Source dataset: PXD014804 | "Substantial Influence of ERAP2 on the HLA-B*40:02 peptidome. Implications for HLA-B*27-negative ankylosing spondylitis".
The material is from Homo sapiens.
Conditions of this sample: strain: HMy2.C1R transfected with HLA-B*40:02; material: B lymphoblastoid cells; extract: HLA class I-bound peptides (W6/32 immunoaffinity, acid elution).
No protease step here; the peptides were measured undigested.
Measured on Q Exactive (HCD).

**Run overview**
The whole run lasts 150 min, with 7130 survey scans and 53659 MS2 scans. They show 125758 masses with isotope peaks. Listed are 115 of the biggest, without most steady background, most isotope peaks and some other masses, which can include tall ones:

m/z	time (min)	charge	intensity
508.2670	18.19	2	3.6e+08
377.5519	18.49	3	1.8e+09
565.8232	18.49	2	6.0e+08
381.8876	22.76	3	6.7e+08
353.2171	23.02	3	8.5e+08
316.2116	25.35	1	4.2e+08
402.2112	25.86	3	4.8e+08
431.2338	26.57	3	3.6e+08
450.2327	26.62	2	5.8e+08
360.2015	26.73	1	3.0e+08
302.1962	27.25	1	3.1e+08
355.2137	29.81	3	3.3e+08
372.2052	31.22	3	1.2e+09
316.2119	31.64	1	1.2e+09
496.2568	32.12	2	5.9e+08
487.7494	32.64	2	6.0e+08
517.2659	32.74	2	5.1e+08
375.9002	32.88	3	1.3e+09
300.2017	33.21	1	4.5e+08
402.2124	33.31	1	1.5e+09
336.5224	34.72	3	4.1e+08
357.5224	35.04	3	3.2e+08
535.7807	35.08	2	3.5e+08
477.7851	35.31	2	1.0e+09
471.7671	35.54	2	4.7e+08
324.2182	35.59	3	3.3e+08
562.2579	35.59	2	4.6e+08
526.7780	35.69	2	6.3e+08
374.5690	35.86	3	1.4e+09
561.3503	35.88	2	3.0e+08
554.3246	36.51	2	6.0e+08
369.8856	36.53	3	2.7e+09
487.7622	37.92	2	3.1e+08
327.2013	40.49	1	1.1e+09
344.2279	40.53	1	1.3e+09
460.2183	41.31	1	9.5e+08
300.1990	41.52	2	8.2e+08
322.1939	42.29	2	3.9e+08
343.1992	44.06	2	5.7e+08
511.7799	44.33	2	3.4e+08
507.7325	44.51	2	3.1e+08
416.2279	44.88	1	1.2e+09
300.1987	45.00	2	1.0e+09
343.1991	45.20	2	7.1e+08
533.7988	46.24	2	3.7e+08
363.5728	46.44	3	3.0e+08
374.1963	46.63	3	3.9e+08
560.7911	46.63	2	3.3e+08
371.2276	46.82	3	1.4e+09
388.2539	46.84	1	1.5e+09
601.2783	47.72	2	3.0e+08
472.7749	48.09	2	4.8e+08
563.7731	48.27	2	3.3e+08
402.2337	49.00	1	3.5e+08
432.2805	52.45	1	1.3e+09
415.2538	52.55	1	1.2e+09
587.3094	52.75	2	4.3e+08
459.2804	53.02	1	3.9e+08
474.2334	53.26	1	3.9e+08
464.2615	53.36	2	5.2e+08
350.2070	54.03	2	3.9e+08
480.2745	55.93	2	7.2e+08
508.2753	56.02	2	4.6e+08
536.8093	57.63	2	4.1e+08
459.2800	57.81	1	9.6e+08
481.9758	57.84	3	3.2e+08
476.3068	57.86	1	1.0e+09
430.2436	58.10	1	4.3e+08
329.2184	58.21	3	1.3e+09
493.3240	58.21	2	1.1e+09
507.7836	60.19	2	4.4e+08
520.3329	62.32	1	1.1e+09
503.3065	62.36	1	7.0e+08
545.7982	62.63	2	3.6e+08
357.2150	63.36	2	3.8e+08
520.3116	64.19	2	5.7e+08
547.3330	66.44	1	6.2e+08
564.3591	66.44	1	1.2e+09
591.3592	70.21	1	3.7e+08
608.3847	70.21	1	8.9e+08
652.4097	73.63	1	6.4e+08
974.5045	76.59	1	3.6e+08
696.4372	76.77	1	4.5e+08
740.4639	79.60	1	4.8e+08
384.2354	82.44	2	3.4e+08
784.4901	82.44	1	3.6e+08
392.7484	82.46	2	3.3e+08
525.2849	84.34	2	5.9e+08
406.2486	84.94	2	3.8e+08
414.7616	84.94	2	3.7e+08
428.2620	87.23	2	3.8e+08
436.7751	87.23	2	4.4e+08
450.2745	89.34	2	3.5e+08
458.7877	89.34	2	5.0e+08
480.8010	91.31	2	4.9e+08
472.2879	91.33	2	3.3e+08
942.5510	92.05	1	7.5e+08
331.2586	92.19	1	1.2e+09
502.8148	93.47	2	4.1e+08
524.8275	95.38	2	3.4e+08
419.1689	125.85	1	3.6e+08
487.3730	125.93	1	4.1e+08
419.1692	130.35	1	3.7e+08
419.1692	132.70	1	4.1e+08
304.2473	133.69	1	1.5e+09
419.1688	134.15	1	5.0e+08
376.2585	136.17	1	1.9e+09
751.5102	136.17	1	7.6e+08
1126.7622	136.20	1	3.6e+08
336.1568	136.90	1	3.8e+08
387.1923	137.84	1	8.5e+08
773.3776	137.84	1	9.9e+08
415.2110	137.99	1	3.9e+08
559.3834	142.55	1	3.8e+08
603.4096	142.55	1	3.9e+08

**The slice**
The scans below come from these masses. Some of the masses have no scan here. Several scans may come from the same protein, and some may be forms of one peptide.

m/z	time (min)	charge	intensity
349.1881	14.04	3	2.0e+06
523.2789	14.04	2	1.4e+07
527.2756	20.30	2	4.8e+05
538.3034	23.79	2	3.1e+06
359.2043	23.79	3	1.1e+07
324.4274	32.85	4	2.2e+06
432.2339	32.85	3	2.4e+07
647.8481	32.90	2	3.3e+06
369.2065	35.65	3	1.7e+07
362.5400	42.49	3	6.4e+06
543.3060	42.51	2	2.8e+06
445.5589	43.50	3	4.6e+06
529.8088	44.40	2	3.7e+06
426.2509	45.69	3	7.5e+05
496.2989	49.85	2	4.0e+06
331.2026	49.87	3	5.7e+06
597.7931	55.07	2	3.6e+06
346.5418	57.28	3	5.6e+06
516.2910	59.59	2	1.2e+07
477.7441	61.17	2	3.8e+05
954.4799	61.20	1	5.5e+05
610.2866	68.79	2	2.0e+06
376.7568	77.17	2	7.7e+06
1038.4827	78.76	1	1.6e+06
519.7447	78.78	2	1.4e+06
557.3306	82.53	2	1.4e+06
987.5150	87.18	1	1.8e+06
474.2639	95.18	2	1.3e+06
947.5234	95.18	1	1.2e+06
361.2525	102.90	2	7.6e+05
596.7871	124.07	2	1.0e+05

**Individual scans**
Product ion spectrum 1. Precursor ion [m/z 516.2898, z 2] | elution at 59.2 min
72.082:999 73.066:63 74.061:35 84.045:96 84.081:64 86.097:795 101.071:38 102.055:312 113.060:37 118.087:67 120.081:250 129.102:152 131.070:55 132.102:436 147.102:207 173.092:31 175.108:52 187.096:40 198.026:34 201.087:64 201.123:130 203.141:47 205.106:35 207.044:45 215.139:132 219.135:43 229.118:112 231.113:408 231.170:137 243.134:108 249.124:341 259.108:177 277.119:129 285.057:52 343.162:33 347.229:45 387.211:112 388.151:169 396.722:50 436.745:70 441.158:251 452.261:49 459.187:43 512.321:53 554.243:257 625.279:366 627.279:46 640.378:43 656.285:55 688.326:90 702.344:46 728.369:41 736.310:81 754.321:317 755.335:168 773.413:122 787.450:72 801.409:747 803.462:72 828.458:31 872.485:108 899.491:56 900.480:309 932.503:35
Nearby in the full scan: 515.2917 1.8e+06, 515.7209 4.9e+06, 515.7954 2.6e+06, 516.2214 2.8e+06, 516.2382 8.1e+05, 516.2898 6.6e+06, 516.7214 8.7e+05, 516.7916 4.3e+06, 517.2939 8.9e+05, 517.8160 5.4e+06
Best candidate: VEDRTSLVL (95%)
Fragment matches: 72.082 V immonium | 74.061 T immonium | 84.045 E-18 immonium | 86.097 L/I immonium | 102.055 E immonium | 132.102 y1 | 201.123 a2 | 229.118 b2 | 231.170 y2 | 688.326 b6 | 773.413 a7 | 801.409 b7 | 803.462 y7 | 872.485 a8 | 900.480 b8 | 932.503 y8

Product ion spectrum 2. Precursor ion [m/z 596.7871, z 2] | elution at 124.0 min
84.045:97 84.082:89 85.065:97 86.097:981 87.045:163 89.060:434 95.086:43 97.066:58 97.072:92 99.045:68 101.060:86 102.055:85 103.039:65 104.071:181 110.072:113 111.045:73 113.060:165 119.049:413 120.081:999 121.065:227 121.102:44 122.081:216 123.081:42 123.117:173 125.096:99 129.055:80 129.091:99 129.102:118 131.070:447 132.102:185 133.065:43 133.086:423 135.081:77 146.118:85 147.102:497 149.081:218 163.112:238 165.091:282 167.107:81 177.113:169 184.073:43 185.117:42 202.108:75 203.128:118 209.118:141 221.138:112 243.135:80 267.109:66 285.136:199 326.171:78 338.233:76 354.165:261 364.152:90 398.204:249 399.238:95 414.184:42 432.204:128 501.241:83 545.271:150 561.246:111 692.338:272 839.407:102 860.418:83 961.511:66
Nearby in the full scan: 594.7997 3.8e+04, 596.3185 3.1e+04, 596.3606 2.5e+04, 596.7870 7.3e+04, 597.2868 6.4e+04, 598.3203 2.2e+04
Best candidate: (pyro)-QELFFFHEL (99%)
Fragment matches: 84.045 a1 | 86.097 L/I immonium | 102.055 E immonium | 110.072 H immonium | 120.081 F immonium | 132.102 y1 | 243.135 y2-18 | 326.171 a3 | 354.165 b3 | 398.204 y3 | 432.204 internal FFH | 545.271 y4 | 561.246 internal FFHE | 692.338 y5 | 839.407 y6

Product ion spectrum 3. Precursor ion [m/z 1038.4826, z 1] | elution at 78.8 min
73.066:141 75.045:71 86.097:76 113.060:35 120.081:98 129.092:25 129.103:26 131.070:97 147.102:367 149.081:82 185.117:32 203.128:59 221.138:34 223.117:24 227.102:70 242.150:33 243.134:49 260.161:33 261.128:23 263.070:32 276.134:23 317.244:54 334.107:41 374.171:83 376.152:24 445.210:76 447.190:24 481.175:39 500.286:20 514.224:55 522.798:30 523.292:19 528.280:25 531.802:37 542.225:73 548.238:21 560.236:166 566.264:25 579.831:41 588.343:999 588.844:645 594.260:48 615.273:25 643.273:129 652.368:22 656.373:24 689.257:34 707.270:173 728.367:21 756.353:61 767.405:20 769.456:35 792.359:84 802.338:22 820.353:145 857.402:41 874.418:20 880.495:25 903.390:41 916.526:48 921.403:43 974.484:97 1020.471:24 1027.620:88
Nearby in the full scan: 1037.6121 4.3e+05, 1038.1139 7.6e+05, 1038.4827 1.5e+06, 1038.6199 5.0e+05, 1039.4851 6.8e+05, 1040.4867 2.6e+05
Best candidate: PEFADM(ox)ITV (99%)
Fragment matches: 86.097 L/I immonium | 120.081 F immonium | 227.102 b2 | 334.107 internal ADM(ox) | 374.171 b3 | 376.152 internal DM(ox)I | 445.210 b4 | 447.190 internal ADM(ox)I | 481.175 internal FADM(ox) | 542.225 b5-18 | 560.236 b5 | 643.273 b6-64 | 689.257 b6-18 | 707.270 b6 | 756.353 b7-64 | 792.359 a7 | 802.338 b7-18 | 820.353 b7 | 857.402 b8-64 | 903.390 b8-18 | 921.403 b8 | 974.484 parent-64 | 1020.471 parent-18

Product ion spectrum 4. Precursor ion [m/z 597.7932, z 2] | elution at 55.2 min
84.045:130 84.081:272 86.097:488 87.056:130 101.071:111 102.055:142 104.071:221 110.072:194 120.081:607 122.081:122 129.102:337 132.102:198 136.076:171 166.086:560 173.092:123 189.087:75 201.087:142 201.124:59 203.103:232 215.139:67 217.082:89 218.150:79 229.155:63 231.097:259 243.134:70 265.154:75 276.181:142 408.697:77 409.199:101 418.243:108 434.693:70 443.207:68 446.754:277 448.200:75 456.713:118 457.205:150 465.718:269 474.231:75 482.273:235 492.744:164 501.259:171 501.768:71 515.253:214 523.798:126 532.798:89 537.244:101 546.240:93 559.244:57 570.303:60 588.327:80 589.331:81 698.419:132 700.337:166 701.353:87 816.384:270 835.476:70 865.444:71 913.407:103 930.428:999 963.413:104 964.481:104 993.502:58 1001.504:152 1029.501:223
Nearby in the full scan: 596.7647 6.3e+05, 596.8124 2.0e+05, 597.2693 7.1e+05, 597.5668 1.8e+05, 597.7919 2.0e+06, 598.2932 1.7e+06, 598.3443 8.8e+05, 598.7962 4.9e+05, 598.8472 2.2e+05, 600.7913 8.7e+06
Best candidate: TESRLNDNVF (99%)
Fragment matches: 84.045 E-18 immonium | 86.097 L/I immonium | 87.056 N immonium | 102.055 E immonium | 120.081 F immonium | 166.086 y1 | 189.087 internal ES-28 | 203.103 a2 | 217.082 internal ES | 231.097 b2 | 265.154 y2 | 408.697 b7^2+ | 456.713 b8-18^2+ | 457.205 b4-17 | 465.718 b8^2+ | 474.231 b4 | 515.253 b9^2+ | 701.353 b6 | 816.384 b7 | 913.407 b8-17 | 930.428 b8 | 964.481 y8 | 1001.504 a9 | 1029.501 b9

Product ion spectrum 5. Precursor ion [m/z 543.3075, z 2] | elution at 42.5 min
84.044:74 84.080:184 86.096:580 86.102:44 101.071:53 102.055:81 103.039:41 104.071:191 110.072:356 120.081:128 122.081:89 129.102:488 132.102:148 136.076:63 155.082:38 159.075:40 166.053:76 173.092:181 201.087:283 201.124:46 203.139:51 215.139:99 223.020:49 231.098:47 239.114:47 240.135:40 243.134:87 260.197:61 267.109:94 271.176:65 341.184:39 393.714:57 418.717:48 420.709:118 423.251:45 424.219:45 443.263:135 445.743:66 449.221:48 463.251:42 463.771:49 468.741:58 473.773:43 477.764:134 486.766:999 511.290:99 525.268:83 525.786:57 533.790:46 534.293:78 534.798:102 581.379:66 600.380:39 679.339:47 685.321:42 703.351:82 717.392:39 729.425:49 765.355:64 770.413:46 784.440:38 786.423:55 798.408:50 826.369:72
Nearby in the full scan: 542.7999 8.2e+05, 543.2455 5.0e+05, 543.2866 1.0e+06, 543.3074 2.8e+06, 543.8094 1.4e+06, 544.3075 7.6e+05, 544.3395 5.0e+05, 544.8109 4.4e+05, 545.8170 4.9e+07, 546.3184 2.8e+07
Best candidate: AEREQALRL (99%)
Fragment matches: 84.044 E-18 immonium | 86.096 L/I immonium | 101.071 Q immonium | 102.055 E immonium | 132.102 y1 | 173.092 a2 | 201.087 b2 | 271.176 y2-17 | 443.263 y7^2+ | 477.764 b8^2+ | 534.293 parent-18^2+ | 534.798 parent-17^2+ | 600.380 y5 | 685.321 b6 | 729.425 y6 | 770.413 a7 | 798.408 b7

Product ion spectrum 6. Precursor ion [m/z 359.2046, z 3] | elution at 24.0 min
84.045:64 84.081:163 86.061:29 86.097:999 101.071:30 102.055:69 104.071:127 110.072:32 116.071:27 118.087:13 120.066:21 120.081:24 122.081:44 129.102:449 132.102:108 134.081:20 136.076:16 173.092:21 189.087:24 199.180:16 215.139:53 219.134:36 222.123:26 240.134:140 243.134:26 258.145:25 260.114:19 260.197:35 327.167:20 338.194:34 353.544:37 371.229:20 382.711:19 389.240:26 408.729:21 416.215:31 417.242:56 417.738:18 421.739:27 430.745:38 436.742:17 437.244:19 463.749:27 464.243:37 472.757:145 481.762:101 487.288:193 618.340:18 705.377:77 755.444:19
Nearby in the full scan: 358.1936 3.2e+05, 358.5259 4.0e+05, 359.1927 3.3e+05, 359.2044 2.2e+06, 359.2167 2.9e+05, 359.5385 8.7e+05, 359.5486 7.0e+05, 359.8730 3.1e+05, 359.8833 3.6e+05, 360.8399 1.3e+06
Best candidate: IEKSTQEKL (99%)
Fragment matches: 84.045 E-18 immonium | 84.081 K-17 immonium | 86.097 L/I immonium | 101.071 Q immonium | 102.055 E immonium | 132.102 y1 | 189.087 internal ST | 215.139 a2 | 240.134 internal EK-18 | 243.134 b2 | 258.145 internal EK | 260.197 y2 | 371.229 b3 | 389.240 y3 | 408.729 y7-17^2+ | 417.242 y7^2+ | 463.749 b8-18^2+ | 464.243 b8-17^2+ | 472.757 b8^2+ | 481.762 y8^2+ | 705.377 y6

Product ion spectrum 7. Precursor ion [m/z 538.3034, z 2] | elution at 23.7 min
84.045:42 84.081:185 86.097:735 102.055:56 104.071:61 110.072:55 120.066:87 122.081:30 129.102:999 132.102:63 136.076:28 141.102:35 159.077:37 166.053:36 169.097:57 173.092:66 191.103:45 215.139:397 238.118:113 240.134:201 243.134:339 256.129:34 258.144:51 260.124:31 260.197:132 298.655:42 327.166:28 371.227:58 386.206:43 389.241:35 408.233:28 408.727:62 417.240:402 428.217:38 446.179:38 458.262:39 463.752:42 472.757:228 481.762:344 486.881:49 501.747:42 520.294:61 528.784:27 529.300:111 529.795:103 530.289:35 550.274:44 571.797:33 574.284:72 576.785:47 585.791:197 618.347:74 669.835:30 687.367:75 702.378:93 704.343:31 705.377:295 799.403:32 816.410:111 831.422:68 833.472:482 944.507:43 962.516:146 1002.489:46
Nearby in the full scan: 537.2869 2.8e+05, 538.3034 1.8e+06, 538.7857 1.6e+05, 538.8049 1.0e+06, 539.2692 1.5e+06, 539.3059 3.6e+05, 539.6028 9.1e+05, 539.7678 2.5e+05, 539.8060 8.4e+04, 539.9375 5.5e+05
Same neutral mass as scan 6, at another charge and at about the same time. Shared peaks include that scan's b3, b8^2+, y1, y2, y3, y6, y7^2+ and y8^2+.
Best candidate: IEKSTQEKL (99%)
Fragment matches: 84.045 E-18 immonium | 84.081 K-17 immonium | 86.097 L/I immonium | 102.055 E immonium | 132.102 y1 | 215.139 a2 | 240.134 internal EK-18 | 243.134 b2 | 258.144 internal EK | 260.197 y2 | 371.227 b3 | 386.206 internal QEK | 389.241 y3 | 408.233 y7-18^2+ | 408.727 y7-17^2+ | 417.240 y7^2+ | 458.262 b4 | 463.752 b8-18^2+ | 472.757 b8^2+ | 481.762 y8^2+ | 529.300 parent-18^2+ | 529.795 parent-17^2+ | 618.347 y5 | 687.367 b6 | 705.377 y6 | 816.410 b7 | 833.472 y7 | 944.507 b8 | 962.516 y8

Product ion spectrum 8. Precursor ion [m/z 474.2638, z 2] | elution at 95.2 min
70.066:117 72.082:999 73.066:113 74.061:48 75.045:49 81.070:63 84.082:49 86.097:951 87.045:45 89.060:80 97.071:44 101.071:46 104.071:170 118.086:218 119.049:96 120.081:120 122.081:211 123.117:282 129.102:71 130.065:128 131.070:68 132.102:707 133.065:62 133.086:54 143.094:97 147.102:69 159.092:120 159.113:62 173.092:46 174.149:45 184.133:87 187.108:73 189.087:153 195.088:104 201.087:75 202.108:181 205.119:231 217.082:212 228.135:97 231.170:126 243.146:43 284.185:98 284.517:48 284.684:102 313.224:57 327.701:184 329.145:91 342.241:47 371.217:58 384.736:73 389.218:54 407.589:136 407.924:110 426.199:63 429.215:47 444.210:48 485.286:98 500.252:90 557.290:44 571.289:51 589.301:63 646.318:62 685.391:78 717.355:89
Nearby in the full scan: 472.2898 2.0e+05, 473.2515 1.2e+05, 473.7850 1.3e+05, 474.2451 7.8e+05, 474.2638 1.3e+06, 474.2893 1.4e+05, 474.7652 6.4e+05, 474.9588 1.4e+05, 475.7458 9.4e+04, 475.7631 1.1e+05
Best candidate: AEQFLGAVL (90%)
Fragment matches: 72.082 V immonium | 86.097 L/I immonium | 101.071 Q immonium | 120.081 F immonium | 132.102 y1 | 173.092 a2 | 201.087 b2 | 228.135 internal GAV | 231.170 y2 | 329.145 b3 | 389.218 internal QFL | 571.289 b5-18 | 589.301 b5 | 646.318 b6 | 717.355 b7

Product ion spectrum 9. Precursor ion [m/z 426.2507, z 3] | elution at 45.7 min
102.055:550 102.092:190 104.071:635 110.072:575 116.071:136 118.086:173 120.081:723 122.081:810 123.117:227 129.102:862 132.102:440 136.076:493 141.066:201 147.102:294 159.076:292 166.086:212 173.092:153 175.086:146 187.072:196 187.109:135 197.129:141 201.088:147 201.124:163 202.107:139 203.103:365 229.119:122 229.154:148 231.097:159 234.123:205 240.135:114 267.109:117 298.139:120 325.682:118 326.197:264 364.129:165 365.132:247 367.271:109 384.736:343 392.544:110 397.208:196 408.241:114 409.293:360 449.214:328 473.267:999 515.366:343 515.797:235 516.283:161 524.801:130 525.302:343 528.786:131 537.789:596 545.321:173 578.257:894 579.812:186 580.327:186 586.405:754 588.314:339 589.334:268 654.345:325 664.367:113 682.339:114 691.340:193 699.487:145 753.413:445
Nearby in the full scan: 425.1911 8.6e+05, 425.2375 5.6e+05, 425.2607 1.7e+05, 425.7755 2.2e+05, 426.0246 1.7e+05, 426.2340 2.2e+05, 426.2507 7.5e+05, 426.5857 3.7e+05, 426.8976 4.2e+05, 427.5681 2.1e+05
Best candidate: REYEIAIRKV (99%)
Fragment matches: 102.055 E immonium | 118.086 y1 | 136.076 Y immonium | 229.154 y2-17 | 449.214 b3 | 515.366 y4 | 516.283 b8^2+ | 578.257 b4 | 580.327 b9^2+ | 586.405 y5 | 691.340 b5 | 699.487 y6

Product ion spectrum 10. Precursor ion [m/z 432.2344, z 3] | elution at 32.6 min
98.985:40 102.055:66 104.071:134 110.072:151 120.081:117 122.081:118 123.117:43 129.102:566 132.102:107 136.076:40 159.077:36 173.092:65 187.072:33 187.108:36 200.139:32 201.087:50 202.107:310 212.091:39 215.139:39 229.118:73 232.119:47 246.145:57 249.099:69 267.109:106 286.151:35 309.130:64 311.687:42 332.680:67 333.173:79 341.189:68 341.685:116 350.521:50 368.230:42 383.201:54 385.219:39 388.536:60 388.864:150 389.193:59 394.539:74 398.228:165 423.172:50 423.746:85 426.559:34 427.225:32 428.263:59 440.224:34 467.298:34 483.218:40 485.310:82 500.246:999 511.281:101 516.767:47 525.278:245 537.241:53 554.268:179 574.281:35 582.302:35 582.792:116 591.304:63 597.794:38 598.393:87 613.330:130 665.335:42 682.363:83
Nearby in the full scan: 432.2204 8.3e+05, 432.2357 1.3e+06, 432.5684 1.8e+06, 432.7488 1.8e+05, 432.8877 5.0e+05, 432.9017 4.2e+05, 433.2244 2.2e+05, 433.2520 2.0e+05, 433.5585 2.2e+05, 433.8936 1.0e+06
Best candidate: REVDLKNGHNL (99%)
Fragment matches: 102.055 E immonium | 110.072 H immonium | 132.102 y1 | 229.118 y2-17 | 246.145 y2 | 286.151 b2 | 309.130 internal NGH | 333.173 y6-17^2+ | 341.685 y6^2+ | 383.201 y3 | 385.219 b3 | 398.228 y7^2+ | 423.172 internal NGHN | 426.559 parent-17^3+ | 440.224 y4 | 483.218 b4-17 | 500.246 b4 | 516.767 b9-17^2+ | 525.278 b9^2+ | 537.241 y5-17 | 554.268 y5 | 582.302 b10^2+ | 613.330 b5 | 665.335 y6-17 | 682.363 y6

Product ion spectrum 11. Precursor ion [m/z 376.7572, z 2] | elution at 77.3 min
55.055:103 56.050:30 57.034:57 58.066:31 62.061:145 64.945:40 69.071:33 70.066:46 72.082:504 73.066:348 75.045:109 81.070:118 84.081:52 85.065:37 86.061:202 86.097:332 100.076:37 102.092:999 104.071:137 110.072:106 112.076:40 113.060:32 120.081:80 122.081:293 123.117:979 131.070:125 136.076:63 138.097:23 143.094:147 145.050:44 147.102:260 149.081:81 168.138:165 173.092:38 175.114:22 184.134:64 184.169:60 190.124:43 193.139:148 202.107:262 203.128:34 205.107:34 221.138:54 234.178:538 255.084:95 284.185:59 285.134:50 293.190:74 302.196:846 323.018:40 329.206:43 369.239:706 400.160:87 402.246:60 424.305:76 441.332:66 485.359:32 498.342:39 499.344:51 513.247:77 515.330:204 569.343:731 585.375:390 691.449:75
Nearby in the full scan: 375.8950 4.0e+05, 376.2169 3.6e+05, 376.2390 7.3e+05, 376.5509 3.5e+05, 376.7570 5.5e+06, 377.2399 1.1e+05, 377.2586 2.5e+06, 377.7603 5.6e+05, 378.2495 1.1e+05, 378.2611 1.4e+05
Best candidate: no confident match

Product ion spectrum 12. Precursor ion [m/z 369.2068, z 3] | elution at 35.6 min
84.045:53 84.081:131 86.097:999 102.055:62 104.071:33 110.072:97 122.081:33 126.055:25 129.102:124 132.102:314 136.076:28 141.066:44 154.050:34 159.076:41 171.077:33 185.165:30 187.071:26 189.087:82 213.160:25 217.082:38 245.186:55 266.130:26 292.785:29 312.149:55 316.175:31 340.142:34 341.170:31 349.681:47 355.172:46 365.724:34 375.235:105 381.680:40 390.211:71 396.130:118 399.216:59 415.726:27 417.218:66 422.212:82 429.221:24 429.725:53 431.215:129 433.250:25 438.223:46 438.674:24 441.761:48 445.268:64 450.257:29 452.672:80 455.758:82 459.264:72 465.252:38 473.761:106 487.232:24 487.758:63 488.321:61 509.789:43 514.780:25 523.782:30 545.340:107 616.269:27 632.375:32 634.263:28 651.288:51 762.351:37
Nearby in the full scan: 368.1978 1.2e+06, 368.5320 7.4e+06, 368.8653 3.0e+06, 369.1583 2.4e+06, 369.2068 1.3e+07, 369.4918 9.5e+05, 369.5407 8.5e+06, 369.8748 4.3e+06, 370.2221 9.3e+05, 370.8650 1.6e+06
Best candidate: SERNM(ox)KVLL (99%)
Fragment matches: 84.045 E-18 immonium | 84.081 K-17 immonium | 86.097 L/I immonium | 102.055 E immonium | 132.102 y1 | 185.165 internal VL-28 | 189.087 a2 | 213.160 internal VL | 217.082 b2 | 245.186 y2 | 355.172 b3-18 | 381.680 b6^2+ | 422.212 b7-18^2+ | 431.215 b7^2+ | 445.268 y7^2+ | 487.232 b4 | 487.758 b8^2+ | 509.789 y8^2+ | 634.263 b5 | 762.351 b6

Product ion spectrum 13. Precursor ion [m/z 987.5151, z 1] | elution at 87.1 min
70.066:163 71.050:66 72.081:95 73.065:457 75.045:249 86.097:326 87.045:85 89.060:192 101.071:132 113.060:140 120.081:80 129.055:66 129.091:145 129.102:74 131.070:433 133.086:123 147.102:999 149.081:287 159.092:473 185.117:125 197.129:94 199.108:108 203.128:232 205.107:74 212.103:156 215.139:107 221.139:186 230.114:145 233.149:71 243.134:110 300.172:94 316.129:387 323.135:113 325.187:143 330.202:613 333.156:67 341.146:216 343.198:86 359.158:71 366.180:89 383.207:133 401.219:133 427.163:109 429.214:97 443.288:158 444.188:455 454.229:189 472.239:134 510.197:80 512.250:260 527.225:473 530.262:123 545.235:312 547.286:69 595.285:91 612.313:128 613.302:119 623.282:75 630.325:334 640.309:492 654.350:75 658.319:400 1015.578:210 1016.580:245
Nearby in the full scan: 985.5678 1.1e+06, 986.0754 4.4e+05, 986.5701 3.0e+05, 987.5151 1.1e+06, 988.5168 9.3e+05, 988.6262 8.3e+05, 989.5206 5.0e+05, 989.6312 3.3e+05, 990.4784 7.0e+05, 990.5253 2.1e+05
Best candidate: WEQTLPTL (99%)
Fragment matches: 70.066 P immonium | 86.097 L/I immonium | 101.071 Q immonium | 159.092 W immonium | 215.139 y2-18 | 233.149 y2 | 316.129 b2 | 325.187 internal QTL-18 | 330.202 y3 | 341.146 internal EQT-18 | 343.198 internal QTL | 359.158 internal EQT | 443.288 y4 | 444.188 b3 | 472.239 internal EQTL | 527.225 b4-18 | 545.235 b4 | 630.325 a5 | 640.309 b5-18 | 658.319 b5

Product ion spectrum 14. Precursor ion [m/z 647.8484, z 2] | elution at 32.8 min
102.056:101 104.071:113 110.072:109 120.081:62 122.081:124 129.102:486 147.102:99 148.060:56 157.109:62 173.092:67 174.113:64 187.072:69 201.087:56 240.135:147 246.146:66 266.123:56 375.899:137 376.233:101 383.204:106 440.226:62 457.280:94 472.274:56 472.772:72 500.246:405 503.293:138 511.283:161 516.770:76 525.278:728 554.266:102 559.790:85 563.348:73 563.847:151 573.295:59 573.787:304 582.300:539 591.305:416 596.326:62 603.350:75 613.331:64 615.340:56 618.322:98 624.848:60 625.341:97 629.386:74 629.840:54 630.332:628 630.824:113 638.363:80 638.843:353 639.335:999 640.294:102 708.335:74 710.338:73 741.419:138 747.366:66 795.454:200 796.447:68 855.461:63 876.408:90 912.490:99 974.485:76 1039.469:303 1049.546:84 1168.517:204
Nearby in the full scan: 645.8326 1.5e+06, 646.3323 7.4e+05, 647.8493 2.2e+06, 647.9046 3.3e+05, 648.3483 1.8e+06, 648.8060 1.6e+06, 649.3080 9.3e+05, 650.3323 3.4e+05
The same neutral mass as scan 10, in a different charge state and at about the same time. Recurring here: scan 10's b4, b5, b9^2+, b10^2+, y2, y3, y4 and y5.
Best candidate: REVDLKNGHNL (99%)
Fragment matches: 102.056 E immonium | 110.072 H immonium | 246.146 y2 | 383.204 y3 | 440.226 y4 | 500.246 b4 | 516.770 b9-17^2+ | 525.278 b9^2+ | 554.266 y5 | 573.295 b10-18^2+ | 573.787 b10-17^2+ | 582.300 b10^2+ | 613.331 b5 | 638.843 parent-18^2+ | 639.335 parent-17^2+ | 741.419 b6 | 795.454 y7 | 855.461 b7 | 912.490 b8 | 1049.546 b9
Further peaks fit a co-eluting peptide: KEYEEDGARSI [z=2] - 503.293 y5 | 618.322 y6 | 747.366 y7 | 876.408 y8 | 1039.469 y9 | 1168.517 y10

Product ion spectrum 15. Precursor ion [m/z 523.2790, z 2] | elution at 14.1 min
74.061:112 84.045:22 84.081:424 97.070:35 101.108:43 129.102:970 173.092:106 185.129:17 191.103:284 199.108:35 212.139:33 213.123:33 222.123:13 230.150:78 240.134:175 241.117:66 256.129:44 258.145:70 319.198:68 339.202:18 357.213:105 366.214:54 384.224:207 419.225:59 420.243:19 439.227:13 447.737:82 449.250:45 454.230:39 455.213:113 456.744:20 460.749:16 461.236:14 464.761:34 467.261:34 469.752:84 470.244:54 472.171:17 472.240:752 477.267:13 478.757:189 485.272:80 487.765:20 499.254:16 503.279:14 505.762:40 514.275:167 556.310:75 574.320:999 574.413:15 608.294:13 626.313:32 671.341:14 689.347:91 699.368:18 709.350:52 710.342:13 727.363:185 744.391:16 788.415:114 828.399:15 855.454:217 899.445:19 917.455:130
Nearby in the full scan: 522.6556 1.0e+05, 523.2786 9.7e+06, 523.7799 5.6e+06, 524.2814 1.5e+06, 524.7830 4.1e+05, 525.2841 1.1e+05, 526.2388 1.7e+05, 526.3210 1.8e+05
Best candidate: KEVDPGTKTA (99%)
Fragment matches: 74.061 T immonium | 84.045 E-18 immonium | 84.081 K-17 immonium | 101.108 a1 | 173.092 y2-18 | 191.103 y2 | 230.150 a2 | 240.134 b2-18 | 241.117 b2-17 | 256.129 internal PGT | 258.145 b2 | 319.198 y3 | 339.202 b3-18 | 357.213 b3 | 384.224 internal PGTK | 419.225 b8-18^2+ | 420.243 y4 | 454.230 b4-18 | 455.213 b4-17 | 469.752 b9-18^2+ | 470.244 b9-17^2+ | 472.240 b4 | 477.267 y5 | 478.757 b9^2+ | 485.272 internal PGTKT | 514.275 parent-18^2+ | 556.310 y6-18 | 574.320 y6 | 626.313 b6 | 671.341 y7-18 | 689.347 y7 | 699.368 a7 | 709.350 b7-18 | 710.342 b7-17 | 727.363 b7 | 788.415 y8 | 855.454 b8 | 899.445 y9-18 | 917.455 y9

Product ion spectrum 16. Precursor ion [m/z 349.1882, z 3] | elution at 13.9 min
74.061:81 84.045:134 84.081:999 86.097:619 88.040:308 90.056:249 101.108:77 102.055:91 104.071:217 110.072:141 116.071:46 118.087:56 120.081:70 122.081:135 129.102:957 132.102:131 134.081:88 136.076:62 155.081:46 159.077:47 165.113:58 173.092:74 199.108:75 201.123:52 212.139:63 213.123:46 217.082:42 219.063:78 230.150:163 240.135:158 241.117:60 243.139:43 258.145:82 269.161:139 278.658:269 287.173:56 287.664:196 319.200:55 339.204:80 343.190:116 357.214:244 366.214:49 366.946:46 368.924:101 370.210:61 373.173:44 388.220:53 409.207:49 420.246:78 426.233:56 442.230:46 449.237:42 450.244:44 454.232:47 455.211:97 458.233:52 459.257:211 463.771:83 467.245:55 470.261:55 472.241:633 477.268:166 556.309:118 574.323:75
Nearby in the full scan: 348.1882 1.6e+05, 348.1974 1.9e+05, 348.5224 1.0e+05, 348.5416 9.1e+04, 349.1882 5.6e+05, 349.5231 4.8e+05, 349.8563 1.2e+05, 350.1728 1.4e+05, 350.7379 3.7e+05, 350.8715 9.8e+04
Same neutral mass as scan 15, at another charge and at about the same time. Shared peaks include that scan's b2, b3, b4, y3, y4, y5 and y6.
Best candidate: KEVDPGTKTA (99%)
Fragment matches: 74.061 T immonium | 84.045 E-18 immonium | 84.081 K-17 immonium | 88.040 D immonium | 90.056 y1 | 101.108 a1 | 102.055 E immonium | 173.092 y2-18 | 230.150 a2 | 240.135 b2-18 | 241.117 b2-17 | 258.145 b2 | 269.161 internal GTK-18 | 278.658 y6-18^2+ | 287.173 internal GTK | 287.664 y6^2+ | 319.200 y3 | 339.204 b3-18 | 343.190 parent-18^3+ | 357.214 b3 | 388.220 internal GTKT | 420.246 y4 | 454.232 b4-18 | 455.211 b4-17 | 459.257 y5-18 | 472.241 b4 | 477.268 y5 | 556.309 y6-18 | 574.323 y6

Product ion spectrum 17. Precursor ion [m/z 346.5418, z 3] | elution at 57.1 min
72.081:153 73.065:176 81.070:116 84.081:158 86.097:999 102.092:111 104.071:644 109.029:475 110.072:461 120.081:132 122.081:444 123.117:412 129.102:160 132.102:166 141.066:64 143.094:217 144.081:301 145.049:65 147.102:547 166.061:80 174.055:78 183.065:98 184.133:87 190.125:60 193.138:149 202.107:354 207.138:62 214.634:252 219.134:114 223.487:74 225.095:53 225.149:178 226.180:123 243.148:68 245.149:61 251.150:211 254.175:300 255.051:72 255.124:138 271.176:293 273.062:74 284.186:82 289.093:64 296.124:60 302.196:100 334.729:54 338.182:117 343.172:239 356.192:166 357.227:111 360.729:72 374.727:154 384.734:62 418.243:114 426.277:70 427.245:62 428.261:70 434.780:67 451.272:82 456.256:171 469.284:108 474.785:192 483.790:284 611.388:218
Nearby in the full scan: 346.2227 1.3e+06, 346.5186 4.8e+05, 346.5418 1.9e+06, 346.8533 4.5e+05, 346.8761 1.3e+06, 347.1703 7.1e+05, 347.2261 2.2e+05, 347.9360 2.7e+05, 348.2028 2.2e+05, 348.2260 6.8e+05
Best candidate: ADRILIHSL (99%)
Fragment matches: 86.097 L/I immonium | 110.072 H immonium | 132.102 y1 | 219.134 y2 | 338.182 y3-18 | 343.172 b3 | 356.192 y3 | 426.277 y7^2+ | 428.261 a4 | 456.256 b4 | 474.785 y8-18^2+ | 483.790 y8^2+

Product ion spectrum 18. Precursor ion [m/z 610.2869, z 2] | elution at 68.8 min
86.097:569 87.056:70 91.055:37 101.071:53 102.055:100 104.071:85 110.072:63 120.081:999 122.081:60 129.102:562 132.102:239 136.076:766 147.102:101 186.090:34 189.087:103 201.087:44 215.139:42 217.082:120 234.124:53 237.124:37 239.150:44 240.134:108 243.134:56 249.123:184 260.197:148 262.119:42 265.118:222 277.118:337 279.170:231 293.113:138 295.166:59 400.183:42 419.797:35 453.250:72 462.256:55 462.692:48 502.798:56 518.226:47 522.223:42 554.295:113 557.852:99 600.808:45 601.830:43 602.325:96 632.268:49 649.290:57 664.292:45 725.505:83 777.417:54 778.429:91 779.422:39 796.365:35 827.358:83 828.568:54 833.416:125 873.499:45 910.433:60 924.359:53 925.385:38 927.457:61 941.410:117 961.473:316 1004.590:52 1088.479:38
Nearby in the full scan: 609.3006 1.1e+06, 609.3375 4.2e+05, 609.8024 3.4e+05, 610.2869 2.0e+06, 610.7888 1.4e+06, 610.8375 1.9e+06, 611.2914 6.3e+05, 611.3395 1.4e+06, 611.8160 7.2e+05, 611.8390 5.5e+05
Best candidate: YEKENYNFL (99%)
Fragment matches: 86.097 L/I immonium | 87.056 N immonium | 102.055 E immonium | 120.081 F immonium | 132.102 y1 | 136.076 Y immonium | 234.124 internal NF-28 | 262.119 internal NF | 265.118 a2 | 279.170 y2 | 293.113 b2 | 462.692 b7-17^2+ | 664.292 b5 | 827.358 b6 | 910.433 y7-17 | 927.457 y7

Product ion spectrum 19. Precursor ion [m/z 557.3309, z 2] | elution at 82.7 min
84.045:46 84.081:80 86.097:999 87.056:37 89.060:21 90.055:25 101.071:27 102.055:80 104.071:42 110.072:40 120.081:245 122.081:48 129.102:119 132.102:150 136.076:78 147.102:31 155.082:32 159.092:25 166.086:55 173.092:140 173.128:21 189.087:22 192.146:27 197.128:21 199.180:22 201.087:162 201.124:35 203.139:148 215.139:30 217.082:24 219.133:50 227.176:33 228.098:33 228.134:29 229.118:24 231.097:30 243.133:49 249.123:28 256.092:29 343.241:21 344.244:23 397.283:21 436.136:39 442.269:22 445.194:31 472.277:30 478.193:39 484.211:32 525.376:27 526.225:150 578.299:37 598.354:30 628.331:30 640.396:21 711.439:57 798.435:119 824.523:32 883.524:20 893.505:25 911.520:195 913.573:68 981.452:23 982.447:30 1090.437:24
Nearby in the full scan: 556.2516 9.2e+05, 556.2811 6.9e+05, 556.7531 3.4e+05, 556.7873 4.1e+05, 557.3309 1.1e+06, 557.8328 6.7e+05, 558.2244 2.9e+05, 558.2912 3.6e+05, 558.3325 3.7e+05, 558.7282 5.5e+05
Best candidate: AEADKIGLLLA (99%)
Fragment matches: 84.045 E-18 immonium | 84.081 K-17 immonium | 86.097 L/I immonium | 90.055 y1 | 102.055 E immonium | 173.092 a2 | 199.180 internal LL-28 | 201.087 b2 | 203.139 y2 | 227.176 internal LL | 249.123 b5-18^2+ | 397.283 internal IGLL | 628.331 b6 | 798.435 b8 | 824.523 y8-18 | 883.524 a9 | 893.505 b9-18 | 911.520 b9 | 913.573 y9

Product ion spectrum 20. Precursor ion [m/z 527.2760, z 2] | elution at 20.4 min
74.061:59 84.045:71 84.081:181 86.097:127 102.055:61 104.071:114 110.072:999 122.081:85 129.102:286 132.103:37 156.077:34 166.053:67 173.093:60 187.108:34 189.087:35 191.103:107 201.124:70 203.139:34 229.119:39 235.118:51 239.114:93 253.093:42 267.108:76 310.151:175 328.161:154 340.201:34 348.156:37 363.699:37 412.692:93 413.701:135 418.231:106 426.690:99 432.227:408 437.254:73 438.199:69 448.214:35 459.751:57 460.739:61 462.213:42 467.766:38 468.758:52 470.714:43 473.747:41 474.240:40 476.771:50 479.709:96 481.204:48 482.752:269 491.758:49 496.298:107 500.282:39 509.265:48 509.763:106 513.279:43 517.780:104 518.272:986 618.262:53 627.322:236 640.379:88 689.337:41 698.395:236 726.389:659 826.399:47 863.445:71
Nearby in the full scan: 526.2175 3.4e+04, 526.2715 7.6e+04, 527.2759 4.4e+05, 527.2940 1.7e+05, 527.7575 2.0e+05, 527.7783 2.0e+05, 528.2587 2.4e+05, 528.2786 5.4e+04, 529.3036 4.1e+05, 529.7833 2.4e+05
Best candidate: RELNNVHTA (99%)
Fragment matches: 74.061 T immonium | 84.045 E-18 immonium | 86.097 L/I immonium | 102.055 E immonium | 110.072 H immonium | 173.093 y2-18 | 191.103 y2 | 239.114 internal HT | 310.151 y3-18 | 328.161 y3 | 363.699 b6^2+ | 432.227 b7^2+ | 473.747 b8-18^2+ | 474.240 b8-17^2+ | 482.752 b8^2+ | 513.279 b4 | 518.272 parent-18^2+ | 627.322 b5 | 698.395 a6 | 726.389 b6 | 863.445 b7
Further peaks fit a co-eluting peptide: VEHDHPHAL [z=2] - 132.103 y1 | 203.139 y2 | 229.119 b2 | 340.201 y3 | 437.254 y4 | 481.204 b4 | 618.262 b5 | 689.337 y6 | 826.399 y7

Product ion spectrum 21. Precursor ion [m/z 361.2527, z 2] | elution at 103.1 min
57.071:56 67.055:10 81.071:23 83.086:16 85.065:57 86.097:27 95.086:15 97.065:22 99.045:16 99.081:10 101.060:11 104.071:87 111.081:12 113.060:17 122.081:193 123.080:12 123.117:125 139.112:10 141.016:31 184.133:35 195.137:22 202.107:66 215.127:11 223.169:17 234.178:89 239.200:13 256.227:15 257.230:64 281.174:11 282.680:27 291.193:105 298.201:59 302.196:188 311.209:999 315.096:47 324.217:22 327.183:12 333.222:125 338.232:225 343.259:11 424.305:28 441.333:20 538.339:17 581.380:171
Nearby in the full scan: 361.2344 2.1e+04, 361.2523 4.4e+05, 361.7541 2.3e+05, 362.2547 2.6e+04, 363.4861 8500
Best candidate: no confident match

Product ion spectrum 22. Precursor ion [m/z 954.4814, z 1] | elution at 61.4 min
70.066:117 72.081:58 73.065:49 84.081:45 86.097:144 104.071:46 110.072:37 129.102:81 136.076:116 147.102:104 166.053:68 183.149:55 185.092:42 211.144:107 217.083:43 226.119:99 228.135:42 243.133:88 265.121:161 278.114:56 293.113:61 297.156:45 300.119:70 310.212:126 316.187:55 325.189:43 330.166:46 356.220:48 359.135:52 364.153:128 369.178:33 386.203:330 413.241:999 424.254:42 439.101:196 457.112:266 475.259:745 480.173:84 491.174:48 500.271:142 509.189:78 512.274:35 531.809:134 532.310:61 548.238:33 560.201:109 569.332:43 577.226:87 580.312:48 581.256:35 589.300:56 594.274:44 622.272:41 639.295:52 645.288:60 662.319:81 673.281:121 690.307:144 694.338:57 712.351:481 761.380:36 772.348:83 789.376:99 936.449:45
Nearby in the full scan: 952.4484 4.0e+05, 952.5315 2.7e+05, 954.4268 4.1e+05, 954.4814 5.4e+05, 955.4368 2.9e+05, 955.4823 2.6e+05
Best candidate: IEPDSPPSL (98%)
Fragment matches: 70.066 P immonium | 86.097 L/I immonium | 243.133 b2 | 300.119 internal PDS | 316.187 y3 | 369.178 internal SPPS | 413.241 y4 | 500.271 y5 | 581.256 internal PDSPPS | 639.295 b6 | 694.338 y7-18 | 712.351 y7

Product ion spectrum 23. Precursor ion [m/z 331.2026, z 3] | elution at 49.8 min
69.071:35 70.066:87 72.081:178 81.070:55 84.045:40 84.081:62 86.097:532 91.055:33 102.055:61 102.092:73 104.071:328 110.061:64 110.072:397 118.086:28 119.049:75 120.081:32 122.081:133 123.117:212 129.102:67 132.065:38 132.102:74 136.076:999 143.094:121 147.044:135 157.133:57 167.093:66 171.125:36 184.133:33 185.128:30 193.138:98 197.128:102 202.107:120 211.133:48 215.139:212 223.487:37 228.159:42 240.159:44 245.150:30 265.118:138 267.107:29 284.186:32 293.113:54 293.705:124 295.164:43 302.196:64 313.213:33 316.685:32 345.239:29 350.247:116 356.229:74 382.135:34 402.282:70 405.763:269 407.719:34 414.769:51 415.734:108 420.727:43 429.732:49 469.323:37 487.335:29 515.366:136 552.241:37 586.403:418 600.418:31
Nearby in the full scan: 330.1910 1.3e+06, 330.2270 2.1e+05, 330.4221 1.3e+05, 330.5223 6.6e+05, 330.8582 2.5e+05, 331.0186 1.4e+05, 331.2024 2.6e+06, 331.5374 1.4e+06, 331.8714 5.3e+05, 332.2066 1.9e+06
Compared with scan 9, this peptide measures about 285.14 Da lighter. Recurring here: that scan's y1, y4 and y5. Moved by the same mass: that scan's b4 to 293.113 (b2 here).
Best candidate: YEIAIRKV (99%)
Fragment matches: 72.081 V immonium | 84.045 E-18 immonium | 84.081 K-17 immonium | 86.097 L/I immonium | 102.055 E immonium | 118.086 y1 | 136.076 Y immonium | 157.133 internal IA-28 | 185.128 internal IA | 265.118 a2 | 293.113 b2 | 293.705 y5^2+ | 350.247 y6^2+ | 402.282 y3 | 405.763 y7-18^2+ | 414.769 y7^2+ | 469.323 internal AIRK | 515.366 y4 | 586.403 y5

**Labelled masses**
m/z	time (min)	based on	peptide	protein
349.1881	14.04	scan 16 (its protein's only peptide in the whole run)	KEVDPGTKTA	LIMD2 (rests on one peptide)
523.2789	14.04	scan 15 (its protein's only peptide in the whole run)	KEVDPGTKTA	LIMD2 (rests on one peptide)
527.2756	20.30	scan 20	RELNNVHTA	VEZT
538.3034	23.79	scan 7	IEKSTQEKL	TLK1
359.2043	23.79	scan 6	IEKSTQEKL	TLK1
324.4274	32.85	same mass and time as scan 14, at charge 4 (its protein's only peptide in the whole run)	REVDLKNGHNL	DOT1L (rests on one peptide)
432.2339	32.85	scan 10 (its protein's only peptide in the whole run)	REVDLKNGHNL	DOT1L (rests on one peptide)
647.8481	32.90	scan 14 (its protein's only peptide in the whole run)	REVDLKNGHNL	DOT1L (rests on one peptide)
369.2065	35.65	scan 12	SERNM(ox)KVLL	PPIB
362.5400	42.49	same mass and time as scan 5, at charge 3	AEREQALRL	CCDC22
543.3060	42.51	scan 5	AEREQALRL	CCDC22
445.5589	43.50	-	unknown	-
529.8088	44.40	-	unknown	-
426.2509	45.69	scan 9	REYEIAIRKV	IL10RA
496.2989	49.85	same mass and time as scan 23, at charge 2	YEIAIRKV	IL10RA
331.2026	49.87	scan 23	YEIAIRKV	IL10RA
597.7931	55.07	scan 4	TESRLNDNVF	SKA3
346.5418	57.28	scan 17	ADRILIHSL	CCDC22
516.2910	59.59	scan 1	VEDRTSLVL	SKA3
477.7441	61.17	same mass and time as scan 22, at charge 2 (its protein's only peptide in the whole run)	IEPDSPPSL	AASDH (rests on one peptide)
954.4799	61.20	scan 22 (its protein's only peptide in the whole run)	IEPDSPPSL	AASDH (rests on one peptide)
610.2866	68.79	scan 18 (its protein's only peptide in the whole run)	YEKENYNFL	RGS9 (rests on one peptide)
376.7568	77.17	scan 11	unknown	-
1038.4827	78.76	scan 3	PEFADM(ox)ITV	KIF23
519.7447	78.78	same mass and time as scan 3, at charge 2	PEFADM(ox)ITV	KIF23
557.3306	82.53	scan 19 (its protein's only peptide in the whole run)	AEADKIGLLLA	OMA1 (rests on one peptide)
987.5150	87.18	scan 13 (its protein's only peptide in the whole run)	WEQTLPTL	TRPV2 (rests on one peptide)
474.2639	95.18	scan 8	AEQFLGAVL	TARS2
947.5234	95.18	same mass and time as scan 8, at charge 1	AEQFLGAVL	TARS2
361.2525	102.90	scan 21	unknown	-
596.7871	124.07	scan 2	(pyro)-QELFFFHEL	TARS2

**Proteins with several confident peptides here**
- Scans 1 and 4: 2 peptides of Spindle and kinetochore-associated protein 3 (SKA3, Q8IX90). These scans cover residues 254-263 and 324-332 of its 412 residues.
- Scans 2 and 8: 2 peptides of Threonine--tRNA ligase, mitochondrial (TARS2, Q9BW92). These scans cover residues 143-151 and 309-317 of its 718 residues.
- Scans 5 and 17: 2 peptides of Coiled-coil domain-containing protein 22 (CCDC22, O60826). These scans cover residues 4-12 and 377-385 of its 627 residues.
- Scans 9 and 23: 2 peptides of Interleukin-10 receptor subunit alpha (IL10RA, Q13651). These scans cover residues 165-174 of its 578 residues.